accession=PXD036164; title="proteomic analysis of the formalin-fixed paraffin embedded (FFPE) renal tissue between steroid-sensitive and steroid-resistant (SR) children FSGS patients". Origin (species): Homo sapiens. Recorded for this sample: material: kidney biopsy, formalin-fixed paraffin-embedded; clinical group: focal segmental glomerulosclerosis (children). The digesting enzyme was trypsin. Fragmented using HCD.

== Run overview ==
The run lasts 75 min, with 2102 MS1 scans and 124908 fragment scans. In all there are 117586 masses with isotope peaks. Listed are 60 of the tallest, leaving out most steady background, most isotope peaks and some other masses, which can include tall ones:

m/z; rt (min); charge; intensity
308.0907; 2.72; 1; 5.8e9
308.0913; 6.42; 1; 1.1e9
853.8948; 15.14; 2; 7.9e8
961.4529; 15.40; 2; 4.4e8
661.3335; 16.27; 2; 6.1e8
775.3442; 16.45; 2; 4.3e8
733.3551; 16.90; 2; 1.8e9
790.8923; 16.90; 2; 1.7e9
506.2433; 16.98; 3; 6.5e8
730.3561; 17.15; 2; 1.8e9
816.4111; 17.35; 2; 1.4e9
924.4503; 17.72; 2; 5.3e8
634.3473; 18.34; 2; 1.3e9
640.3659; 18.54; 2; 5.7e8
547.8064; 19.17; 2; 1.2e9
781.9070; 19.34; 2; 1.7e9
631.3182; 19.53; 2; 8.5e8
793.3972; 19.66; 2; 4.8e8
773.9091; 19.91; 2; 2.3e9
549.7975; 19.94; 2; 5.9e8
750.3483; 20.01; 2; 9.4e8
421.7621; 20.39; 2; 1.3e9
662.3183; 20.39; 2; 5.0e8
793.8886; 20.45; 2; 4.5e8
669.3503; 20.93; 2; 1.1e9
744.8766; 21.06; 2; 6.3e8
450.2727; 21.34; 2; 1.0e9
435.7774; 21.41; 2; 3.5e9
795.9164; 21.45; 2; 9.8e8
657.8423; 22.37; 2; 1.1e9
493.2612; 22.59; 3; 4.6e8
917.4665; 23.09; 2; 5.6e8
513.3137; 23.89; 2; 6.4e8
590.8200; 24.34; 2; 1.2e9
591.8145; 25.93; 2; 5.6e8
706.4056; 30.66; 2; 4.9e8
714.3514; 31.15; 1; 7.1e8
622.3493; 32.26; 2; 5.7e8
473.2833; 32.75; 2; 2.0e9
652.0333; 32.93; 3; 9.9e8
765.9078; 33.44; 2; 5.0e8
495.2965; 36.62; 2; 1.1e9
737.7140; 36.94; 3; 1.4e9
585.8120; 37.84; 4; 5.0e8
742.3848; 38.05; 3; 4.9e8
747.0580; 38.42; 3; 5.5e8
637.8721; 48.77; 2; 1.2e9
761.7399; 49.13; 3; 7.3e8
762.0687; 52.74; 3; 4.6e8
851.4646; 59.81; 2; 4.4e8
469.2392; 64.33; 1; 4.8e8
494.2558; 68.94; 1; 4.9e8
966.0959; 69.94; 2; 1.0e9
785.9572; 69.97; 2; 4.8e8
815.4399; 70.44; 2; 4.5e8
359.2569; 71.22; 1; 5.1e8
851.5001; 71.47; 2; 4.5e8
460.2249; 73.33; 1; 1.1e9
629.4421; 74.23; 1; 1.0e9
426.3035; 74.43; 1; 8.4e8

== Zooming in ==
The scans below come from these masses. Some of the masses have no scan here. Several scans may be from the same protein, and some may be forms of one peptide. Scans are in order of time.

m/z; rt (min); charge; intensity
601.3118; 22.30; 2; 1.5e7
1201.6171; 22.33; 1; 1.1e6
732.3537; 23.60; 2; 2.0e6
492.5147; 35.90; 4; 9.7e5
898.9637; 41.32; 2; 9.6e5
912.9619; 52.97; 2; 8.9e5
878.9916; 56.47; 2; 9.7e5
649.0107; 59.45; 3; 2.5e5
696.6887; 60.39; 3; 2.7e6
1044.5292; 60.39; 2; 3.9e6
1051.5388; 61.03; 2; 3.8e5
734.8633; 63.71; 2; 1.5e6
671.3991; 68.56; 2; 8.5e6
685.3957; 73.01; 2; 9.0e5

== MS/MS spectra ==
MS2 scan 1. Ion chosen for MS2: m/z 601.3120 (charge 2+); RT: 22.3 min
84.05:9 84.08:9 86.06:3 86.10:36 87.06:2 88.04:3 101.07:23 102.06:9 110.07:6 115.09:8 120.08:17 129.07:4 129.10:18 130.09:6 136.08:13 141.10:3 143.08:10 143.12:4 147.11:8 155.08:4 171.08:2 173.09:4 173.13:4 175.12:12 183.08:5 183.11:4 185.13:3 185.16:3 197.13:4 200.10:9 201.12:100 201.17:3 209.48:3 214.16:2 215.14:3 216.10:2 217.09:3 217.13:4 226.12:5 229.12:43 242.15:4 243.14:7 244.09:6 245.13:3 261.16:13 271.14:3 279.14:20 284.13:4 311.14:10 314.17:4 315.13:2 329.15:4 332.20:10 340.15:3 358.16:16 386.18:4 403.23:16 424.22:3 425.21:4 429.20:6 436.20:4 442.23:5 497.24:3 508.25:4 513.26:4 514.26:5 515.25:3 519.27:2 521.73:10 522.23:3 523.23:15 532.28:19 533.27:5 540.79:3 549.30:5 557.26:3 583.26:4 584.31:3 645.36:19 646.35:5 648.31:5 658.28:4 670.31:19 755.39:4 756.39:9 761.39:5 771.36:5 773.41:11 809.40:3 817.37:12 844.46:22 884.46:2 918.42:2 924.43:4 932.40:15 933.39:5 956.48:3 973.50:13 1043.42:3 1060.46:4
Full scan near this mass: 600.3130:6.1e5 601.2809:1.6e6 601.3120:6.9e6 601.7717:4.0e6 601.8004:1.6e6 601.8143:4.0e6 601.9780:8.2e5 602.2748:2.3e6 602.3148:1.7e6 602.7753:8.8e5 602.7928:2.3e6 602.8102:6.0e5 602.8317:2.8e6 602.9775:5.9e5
Annotation: 147.11 y1+ | 261.16 y2+ | 332.20 y3+ | 403.23 y4+ | 532.28 y5+ | 645.36 y6+ | 773.41 y7+ | 844.46 y8+ | 973.50 y9+ | 229.12 b2+ | 358.16 b3+ | 429.20 b4+ | 557.26 b5+ | 129.10 y1-H2O+ | 130.09 y1-NH3+ | 514.26 y5-H2O+ | 515.25 y5-NH3+ | 756.39 y7-NH3+ | 956.48 y9-NH3+ | 340.15 b3-H2O+ | 924.43 b9-NH3+ | 88.04 a1+ | 201.12 a2+ | 115.09 AA-CO internal | 143.08 AA internal | 200.10 AQ internal | 214.16 QI-CO internal | 242.15 QI internal | 311.14 EAQ-H2O internal | 314.17 LEA internal | 329.15 EAQ internal | 442.23 LEAQ internal | 84.05 imm E-H2O | 84.08 imm K-NH3 | 86.10 imm L/I | 87.06 imm N | 101.07 imm Q | 102.06 imm E
First choice: DLEAQIEAANK
Estimated confidence: 99%

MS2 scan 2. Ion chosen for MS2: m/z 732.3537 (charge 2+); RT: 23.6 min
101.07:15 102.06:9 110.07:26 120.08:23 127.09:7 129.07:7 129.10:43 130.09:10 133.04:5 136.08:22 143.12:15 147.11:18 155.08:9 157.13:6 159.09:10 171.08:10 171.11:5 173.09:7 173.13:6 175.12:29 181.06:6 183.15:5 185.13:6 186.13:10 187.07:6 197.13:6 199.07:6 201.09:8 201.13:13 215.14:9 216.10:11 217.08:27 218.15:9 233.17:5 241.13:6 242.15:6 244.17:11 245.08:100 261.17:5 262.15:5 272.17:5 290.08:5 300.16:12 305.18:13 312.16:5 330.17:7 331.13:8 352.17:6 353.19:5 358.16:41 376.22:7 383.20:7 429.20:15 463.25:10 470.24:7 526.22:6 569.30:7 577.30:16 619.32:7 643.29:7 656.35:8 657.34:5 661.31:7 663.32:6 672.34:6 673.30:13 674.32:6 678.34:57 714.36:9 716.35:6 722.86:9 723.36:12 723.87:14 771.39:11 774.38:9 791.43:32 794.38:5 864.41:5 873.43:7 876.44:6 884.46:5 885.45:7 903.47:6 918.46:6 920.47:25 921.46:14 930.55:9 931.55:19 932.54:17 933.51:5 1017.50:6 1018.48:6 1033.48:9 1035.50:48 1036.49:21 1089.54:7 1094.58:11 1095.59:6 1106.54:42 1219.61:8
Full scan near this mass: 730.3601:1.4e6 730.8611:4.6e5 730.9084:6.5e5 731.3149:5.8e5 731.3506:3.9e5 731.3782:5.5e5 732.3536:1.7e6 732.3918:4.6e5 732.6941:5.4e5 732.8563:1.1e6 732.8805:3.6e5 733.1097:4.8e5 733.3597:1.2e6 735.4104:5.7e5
Annotation: none made
First choice: none found

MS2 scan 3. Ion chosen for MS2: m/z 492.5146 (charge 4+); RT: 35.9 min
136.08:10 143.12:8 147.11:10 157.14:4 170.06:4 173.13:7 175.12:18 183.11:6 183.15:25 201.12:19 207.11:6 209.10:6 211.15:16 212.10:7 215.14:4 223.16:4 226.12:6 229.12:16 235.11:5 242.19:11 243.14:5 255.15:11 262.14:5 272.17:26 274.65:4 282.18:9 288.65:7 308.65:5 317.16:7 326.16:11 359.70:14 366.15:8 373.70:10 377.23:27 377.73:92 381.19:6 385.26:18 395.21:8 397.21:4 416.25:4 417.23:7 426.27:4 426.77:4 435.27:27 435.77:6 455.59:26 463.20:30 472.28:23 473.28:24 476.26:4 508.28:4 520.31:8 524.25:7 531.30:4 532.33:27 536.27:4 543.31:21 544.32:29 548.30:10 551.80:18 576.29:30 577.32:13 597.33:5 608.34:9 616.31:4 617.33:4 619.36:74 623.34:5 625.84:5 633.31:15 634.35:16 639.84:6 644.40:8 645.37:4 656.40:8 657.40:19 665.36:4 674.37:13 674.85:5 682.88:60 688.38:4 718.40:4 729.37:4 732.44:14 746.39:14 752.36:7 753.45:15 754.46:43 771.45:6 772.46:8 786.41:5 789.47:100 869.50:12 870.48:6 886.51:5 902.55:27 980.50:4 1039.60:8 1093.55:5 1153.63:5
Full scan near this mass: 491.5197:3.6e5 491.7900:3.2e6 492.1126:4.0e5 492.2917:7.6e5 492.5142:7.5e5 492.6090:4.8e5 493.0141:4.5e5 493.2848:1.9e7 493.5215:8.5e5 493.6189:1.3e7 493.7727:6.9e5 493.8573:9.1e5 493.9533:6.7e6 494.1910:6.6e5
Annotation: 175.12 y1+ | 645.37 y5+ | 886.51 y7+ | 508.28 y8++ | 551.80 y9++ | 608.34 y10++ | 381.19 b4+ | 752.36 b7+ | 869.50 y7-NH3+ | 476.26 b5-H2O+
First choice: HATALEELSEQLEQAK[Methyl]R
Estimated confidence: 30%
Other contenders: HATALEELSEQLE[Methyl]QAKR (prob. 10%); another sequence or form (prob. 60%)

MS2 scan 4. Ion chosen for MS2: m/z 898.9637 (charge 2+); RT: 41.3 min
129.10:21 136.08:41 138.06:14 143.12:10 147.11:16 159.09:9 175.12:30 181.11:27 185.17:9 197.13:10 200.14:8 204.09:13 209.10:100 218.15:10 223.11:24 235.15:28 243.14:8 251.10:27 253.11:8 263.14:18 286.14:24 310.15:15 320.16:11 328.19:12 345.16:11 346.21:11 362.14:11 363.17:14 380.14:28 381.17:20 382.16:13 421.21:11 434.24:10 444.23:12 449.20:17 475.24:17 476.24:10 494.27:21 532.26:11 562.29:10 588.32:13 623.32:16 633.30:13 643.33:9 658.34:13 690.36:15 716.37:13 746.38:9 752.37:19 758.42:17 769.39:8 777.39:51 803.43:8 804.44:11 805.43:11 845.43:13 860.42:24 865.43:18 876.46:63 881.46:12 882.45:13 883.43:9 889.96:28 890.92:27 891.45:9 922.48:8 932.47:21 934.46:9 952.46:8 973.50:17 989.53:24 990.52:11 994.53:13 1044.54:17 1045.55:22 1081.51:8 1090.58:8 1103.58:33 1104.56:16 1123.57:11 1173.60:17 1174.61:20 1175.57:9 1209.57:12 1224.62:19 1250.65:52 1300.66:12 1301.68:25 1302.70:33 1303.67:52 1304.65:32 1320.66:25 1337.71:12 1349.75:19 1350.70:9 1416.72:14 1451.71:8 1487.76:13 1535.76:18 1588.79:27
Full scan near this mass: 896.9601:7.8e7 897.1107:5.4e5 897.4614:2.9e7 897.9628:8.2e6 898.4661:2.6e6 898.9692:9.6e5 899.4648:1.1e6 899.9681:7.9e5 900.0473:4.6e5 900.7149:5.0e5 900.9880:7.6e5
Annotation: 147.11 y1+ | 218.15 y2+ | 346.21 y3+ | 475.24 y4+ | 588.32 y5+ | 845.43 y7+ | 932.47 y8+ | 1045.55 y9+ | 1174.61 y10+ | 1416.72 y12+ | 1487.76 y13+ | 1588.79 y14+ | 209.10 b2+ | 310.15 b3+ | 494.27 b5+ | 623.32 b6+ | 752.37 b7+ | 865.43 b8+ | 952.46 b9+ | 1081.51 b10+ | 1209.57 b11+ | 1451.71 b13+ | 129.10 y1-H2O+ | 643.33 y11-H2O++ | 363.17 b4-H2O+ | 934.46 b9-H2O+ | 532.26 b10-H2O++ | 1304.65 b12-H2O+ | 181.11 a2+ | 889.96 prec-H2O++
First choice: HATALEELSEQLEQAK
Estimated confidence: 99%

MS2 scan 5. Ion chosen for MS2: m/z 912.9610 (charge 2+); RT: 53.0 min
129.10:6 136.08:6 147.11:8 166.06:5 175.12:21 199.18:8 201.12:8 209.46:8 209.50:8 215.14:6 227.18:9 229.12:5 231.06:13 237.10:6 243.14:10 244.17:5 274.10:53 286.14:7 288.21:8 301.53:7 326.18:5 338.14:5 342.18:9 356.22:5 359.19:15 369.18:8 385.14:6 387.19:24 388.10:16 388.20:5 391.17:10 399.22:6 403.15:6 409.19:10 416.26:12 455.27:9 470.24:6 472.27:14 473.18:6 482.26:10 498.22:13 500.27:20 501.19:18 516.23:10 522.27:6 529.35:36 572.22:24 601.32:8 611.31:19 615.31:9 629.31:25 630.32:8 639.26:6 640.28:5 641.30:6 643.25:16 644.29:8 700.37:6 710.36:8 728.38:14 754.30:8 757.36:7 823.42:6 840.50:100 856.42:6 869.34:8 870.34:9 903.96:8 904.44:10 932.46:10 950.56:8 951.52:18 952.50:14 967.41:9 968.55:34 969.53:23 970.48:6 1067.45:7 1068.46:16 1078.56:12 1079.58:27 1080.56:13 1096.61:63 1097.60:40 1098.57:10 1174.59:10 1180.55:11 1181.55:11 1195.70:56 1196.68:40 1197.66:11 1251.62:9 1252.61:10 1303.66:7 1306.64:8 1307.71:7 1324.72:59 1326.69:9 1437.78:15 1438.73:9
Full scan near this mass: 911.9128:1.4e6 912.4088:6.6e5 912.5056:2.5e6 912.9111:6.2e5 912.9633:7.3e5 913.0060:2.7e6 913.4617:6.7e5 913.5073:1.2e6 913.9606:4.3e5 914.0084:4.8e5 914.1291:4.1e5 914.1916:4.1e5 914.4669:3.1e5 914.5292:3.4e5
Annotation: 147.11 y1+ | 932.46 y8+ | 1174.59 y10+ | 1303.66 y11+ | 166.06 b1+ | 237.10 b2+ | 338.14 b3+ | 409.19 b4+ | 522.27 b5+ | 129.10 y1-H2O+ | 201.12 y2-NH3+ | 700.37 y12-NH3++ | 391.17 b4-H2O+ | 903.96 prec-H2O++ | 904.44 prec-NH3++
First choice: [Formyl]-HATALEELSEQLEQAK
Estimated confidence: 35%
Other contenders: another sequence or form (prob. 65%)

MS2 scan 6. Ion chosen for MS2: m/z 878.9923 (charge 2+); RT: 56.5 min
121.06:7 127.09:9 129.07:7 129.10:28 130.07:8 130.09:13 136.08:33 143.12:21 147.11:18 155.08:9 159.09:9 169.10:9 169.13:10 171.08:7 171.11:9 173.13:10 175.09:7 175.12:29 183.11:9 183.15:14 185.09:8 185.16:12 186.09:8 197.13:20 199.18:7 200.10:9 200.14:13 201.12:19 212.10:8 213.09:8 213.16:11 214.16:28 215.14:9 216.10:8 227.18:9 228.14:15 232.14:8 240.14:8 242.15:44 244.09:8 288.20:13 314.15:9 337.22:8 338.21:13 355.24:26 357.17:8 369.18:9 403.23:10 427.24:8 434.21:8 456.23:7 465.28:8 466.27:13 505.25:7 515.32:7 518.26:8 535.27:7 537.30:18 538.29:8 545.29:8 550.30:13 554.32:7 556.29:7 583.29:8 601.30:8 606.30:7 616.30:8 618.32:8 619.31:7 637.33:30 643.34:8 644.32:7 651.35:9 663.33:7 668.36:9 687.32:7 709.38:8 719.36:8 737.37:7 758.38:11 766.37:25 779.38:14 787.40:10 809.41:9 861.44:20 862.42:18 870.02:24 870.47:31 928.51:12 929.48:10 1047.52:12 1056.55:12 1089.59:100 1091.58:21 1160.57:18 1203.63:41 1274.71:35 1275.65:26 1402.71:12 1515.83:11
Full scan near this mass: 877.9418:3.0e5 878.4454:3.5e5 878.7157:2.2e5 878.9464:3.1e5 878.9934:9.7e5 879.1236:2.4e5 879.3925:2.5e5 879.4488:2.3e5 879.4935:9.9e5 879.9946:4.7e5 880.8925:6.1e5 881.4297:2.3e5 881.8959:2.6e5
Annotation: none made
First choice: no confident match

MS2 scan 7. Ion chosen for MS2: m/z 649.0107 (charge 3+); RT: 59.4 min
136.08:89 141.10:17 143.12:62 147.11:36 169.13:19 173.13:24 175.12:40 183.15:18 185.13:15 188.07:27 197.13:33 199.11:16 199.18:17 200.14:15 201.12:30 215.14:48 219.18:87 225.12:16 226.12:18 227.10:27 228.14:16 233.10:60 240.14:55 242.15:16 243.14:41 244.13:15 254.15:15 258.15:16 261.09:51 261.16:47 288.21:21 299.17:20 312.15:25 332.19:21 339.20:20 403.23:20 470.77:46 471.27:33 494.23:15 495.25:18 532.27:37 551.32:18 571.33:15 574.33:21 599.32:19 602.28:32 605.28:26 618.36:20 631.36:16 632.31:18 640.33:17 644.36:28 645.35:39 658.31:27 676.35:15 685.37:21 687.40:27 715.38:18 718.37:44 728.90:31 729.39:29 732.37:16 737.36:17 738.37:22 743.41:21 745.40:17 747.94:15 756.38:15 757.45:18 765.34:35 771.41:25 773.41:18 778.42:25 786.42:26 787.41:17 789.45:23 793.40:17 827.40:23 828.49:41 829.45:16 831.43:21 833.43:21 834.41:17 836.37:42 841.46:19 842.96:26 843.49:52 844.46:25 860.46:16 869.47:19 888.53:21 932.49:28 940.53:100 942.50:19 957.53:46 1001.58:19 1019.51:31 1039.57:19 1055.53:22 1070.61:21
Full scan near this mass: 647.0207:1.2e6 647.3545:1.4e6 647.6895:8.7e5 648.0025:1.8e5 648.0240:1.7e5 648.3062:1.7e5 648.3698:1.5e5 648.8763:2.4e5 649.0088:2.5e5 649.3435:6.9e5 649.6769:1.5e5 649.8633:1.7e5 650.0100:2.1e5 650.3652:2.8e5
Annotation: 147.11 y1+ | 261.16 y2+ | 332.19 y3+ | 403.23 y4+ | 532.27 y5+ | 645.35 y6+ | 773.41 y7+ | 844.46 y8+ | 728.90 y13++ | 786.42 y14++ | 842.96 y15++ | 261.09 b2+ | 602.28 b5+ | 244.13 y2-NH3+ | 756.38 y7-NH3+ | 834.41 b15-NH3++ | 233.10 a2+
First choice: MEIDLK[Methyl]DLEAQIEAANK
Estimated confidence: 45%
Other contenders: MEIDLKDLE[Methyl]AQIEAANK (prob. 25%); MEIDLKD[Methyl]LEAQIEAANK (prob. 15%); another sequence or form (prob. 15%)

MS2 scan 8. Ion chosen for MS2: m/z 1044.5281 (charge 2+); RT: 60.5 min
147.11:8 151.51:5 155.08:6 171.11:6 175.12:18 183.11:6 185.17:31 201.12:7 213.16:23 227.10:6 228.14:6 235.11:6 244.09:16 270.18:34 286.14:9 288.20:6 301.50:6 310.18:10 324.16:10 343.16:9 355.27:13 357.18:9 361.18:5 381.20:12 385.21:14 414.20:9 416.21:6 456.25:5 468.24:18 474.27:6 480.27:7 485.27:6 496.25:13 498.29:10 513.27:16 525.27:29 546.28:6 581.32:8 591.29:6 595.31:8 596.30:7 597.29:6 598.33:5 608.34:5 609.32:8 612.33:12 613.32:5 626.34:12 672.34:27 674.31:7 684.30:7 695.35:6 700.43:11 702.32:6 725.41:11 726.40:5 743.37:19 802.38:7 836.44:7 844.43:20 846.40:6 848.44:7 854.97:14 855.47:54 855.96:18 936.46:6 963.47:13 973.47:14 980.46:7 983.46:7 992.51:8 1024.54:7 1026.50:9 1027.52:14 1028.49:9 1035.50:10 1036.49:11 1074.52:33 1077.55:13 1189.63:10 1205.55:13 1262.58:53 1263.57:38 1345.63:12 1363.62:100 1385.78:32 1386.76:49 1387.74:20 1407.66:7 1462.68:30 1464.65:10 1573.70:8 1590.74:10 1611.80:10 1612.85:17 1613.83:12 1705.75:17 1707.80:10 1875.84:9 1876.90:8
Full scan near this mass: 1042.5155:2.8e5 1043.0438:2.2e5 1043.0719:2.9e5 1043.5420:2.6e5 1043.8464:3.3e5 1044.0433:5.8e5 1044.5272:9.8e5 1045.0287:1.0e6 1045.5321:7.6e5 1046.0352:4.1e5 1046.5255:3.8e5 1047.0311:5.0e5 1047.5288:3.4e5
Annotation: 147.11 y1+ | 310.18 y2+ | 468.24 y4+ | 525.27 y5+ | 672.34 y6+ | 743.37 y7+ | 844.43 y8+ | 973.47 y9+ | 1074.52 y10+ | 1205.55 y11+ | 1262.58 y12+ | 1363.62 y13+ | 1462.68 y14+ | 1590.74 y15+ | 1705.75 y16+ | 1875.84 y18+ | 213.16 b2+ | 270.18 b3+ | 498.29 b5+ | 626.34 b6+ | 725.41 b7+ | 1707.80 b17+ | 1345.63 y13-H2O+ | 1573.70 y15-NH3+ | 480.27 b5-H2O+ | 608.34 b6-H2O+ | 609.32 b6-NH3+ | 185.17 a2+ | 1035.50 prec-H2O++ | 171.11 GL internal | 183.11 VT-H2O internal | 201.12 VT internal | 235.11 AY internal | 244.09 DQ internal | 286.14 GLD internal | 343.16 DQV internal | 357.18 LDQ internal | 385.21 VGLD internal | 414.20 GLDQ internal | 456.25 LDQV internal
First choice: IVGLDQVTGMTETAFGSAYK
Estimated confidence: 99%

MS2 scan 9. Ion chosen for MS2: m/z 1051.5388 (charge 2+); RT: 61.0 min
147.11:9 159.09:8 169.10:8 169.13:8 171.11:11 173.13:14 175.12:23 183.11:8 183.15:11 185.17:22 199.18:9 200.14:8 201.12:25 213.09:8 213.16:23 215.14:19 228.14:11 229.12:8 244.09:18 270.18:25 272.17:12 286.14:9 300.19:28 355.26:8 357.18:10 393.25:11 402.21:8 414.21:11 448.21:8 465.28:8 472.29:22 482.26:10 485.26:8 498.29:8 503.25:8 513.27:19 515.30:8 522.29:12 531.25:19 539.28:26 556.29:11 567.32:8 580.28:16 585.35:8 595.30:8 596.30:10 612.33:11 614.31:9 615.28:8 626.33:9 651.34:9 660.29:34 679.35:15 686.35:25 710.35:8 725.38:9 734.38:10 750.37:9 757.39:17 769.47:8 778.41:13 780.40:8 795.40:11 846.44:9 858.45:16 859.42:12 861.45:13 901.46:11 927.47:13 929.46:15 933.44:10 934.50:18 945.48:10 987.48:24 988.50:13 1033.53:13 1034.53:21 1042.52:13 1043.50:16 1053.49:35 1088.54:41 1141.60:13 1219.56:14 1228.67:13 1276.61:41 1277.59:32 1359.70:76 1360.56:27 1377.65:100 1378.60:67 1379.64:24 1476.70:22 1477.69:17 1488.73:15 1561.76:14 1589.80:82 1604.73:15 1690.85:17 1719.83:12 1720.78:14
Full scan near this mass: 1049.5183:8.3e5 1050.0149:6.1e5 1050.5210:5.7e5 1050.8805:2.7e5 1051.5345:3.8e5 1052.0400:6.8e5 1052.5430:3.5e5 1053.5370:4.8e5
Annotation: none made
First choice: not identified

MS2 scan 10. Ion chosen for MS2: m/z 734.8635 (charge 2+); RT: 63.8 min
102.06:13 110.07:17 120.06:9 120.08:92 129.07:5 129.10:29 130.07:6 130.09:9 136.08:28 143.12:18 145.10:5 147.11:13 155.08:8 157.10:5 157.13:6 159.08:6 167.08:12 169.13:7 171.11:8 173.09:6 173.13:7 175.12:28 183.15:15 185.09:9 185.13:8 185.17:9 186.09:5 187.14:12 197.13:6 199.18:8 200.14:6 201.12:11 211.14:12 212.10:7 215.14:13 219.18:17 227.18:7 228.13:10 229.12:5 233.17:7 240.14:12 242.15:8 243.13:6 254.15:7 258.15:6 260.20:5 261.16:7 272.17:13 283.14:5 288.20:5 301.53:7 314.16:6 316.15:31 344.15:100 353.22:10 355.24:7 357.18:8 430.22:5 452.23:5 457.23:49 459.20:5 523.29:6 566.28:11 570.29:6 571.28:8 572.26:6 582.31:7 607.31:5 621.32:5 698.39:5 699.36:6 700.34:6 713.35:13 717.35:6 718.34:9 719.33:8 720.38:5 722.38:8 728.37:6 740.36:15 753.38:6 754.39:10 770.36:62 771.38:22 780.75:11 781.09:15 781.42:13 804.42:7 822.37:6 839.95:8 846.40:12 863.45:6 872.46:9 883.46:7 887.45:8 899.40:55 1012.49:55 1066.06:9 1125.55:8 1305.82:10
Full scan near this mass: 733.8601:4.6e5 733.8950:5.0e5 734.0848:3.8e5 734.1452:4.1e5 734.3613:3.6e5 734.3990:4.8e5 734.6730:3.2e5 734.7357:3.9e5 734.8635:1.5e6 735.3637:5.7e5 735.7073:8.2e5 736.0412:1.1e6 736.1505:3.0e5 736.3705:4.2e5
Annotation: 175.12 y1+ | 452.23 y3+ | 566.28 y4+ | 713.35 y5+ | 770.36 y6+ | 899.40 y7+ | 1012.49 y8+ | 1125.55 y9+ | 344.15 b3+ | 457.23 b4+ | 699.36 b6+ | 316.15 a3+ | 199.18 LL-CO internal | 201.12 DL-CO internal | 215.14 LE-CO internal | 227.18 LL internal | 229.12 DL internal | 243.13 LE internal | 102.06 imm E | 120.08 imm F | 136.08 imm Y
First choice: [Formyl]-SDLLLEGFNNYR
Estimated confidence: 85%
Other contenders: another sequence or form (prob. 15%)

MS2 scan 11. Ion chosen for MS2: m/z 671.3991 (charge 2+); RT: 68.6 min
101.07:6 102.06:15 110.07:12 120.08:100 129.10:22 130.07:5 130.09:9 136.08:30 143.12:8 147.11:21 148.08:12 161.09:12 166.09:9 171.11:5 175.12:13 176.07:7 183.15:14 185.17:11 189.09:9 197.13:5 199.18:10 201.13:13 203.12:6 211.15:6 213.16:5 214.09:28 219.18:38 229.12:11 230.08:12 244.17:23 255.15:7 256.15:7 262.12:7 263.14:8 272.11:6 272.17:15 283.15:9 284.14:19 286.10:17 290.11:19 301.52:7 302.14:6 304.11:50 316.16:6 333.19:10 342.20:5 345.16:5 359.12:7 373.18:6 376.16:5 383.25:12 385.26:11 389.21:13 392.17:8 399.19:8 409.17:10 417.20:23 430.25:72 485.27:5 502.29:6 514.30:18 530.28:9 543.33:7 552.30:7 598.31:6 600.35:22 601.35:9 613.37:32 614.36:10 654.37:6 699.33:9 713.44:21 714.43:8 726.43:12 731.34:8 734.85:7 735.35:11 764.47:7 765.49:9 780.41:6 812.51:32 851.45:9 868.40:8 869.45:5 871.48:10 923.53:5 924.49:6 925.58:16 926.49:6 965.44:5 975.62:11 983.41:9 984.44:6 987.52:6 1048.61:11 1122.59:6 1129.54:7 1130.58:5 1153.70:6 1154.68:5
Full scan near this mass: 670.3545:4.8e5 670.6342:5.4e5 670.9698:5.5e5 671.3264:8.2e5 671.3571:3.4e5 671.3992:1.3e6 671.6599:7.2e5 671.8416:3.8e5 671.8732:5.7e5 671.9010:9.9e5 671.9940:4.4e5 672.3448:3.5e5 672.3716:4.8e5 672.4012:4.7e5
Annotation: 147.11 y1+ | 333.19 y2+ | 430.25 y3+ | 543.33 y4+ | 600.35 y5+ | 713.44 y6+ | 812.51 y7+ | 925.58 y8+ | 1153.70 y10+ | 189.09 b2+ | 304.11 b3+ | 417.20 b4+ | 530.28 b5+ | 129.10 y1-H2O+ | 130.09 y1-NH3+ | 286.10 b3-H2O+ | 399.19 b4-H2O+ | 161.09 a2+ | 389.21 a4+ | 502.29 a5+
First choice: TSDLIVLGLPWK
Estimated confidence: 99%

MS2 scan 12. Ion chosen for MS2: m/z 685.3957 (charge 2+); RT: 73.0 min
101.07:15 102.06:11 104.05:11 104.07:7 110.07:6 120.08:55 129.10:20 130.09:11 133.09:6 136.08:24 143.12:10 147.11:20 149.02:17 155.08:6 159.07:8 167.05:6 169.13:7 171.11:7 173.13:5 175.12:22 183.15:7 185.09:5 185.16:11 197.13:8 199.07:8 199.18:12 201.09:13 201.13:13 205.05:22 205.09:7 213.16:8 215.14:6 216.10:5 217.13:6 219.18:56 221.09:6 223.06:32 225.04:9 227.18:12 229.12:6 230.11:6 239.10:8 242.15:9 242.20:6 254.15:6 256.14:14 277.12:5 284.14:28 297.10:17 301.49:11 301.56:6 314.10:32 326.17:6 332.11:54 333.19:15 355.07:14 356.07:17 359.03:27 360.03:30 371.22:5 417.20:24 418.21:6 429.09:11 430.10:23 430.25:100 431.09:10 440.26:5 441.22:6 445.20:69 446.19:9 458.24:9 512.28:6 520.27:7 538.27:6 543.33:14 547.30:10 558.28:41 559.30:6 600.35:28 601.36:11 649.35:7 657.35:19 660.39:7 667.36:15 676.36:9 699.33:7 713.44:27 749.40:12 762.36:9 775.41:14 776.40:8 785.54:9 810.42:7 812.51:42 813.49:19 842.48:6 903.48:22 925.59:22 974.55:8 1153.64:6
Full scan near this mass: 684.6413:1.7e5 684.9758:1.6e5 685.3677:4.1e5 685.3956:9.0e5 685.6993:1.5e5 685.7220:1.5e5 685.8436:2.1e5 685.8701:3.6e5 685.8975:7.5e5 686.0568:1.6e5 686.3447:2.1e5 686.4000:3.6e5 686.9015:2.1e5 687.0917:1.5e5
Against scan 11, this peptide measures about 27.99 Da heavier. Shared peaks include that scan's y1+, y2+, y3+, y4+, y5+, y6+, y7+ and y8+. Moved by the same mass: that scan's b3+ to 332.11, b4+ to 445.20, b5+ to 558.28.
Annotation: 147.11 y1+ | 333.19 y2+ | 430.25 y3+ | 543.33 y4+ | 600.35 y5+ | 713.44 y6+ | 812.51 y7+ | 925.59 y8+ | 332.11 b3+ | 445.20 b4+ | 558.28 b5+ | 657.35 b6+ | 129.10 y1-H2O+ | 130.09 y1-NH3+ | 199.07 b2-H2O+ | 314.10 b3-H2O+ | 102.06 a1+ | 417.20 a4+
First choice: [Formyl]-TSDLIVLGLPWK
Estimated confidence: 90%

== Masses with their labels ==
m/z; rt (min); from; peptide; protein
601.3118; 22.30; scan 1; DLEAQIEAANK; MYH10
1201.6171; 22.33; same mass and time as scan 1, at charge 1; DLEAQIEAANK; MYH10
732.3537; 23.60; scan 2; unknown; -
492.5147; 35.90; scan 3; HATALEELSEQLEQAK[Methyl]R (only a guess); MYH10, if the peptide is right
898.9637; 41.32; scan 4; HATALEELSEQLEQAK; MYH10
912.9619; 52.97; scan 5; [Formyl]-HATALEELSEQLEQAK (only a guess); MYH10, if the peptide is right
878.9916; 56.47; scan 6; unknown; -
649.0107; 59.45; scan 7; MEIDLK[Methyl]DLEAQIEAANK (site uncertain); MYH10
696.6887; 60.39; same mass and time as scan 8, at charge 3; IVGLDQVTGMTETAFGSAYK; MYH10
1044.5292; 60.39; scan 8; IVGLDQVTGMTETAFGSAYK; MYH10
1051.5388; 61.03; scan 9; unknown; -
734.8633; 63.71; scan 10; [Formyl]-SDLLLEGFNNYR; MYH10
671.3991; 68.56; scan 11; TSDLIVLGLPWK; TARDBP
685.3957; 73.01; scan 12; [Formyl]-TSDLIVLGLPWK; TARDBP

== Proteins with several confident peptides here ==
- Scans 1, 4, 7, 8 and 10: 5 peptides of Myosin-10 (MYH10, P35580). These scans cover residues 297-308, 625-644, 1201-1216 and 1622-1638 of its 1976 residues. Scans 3 and 5 may belong here too.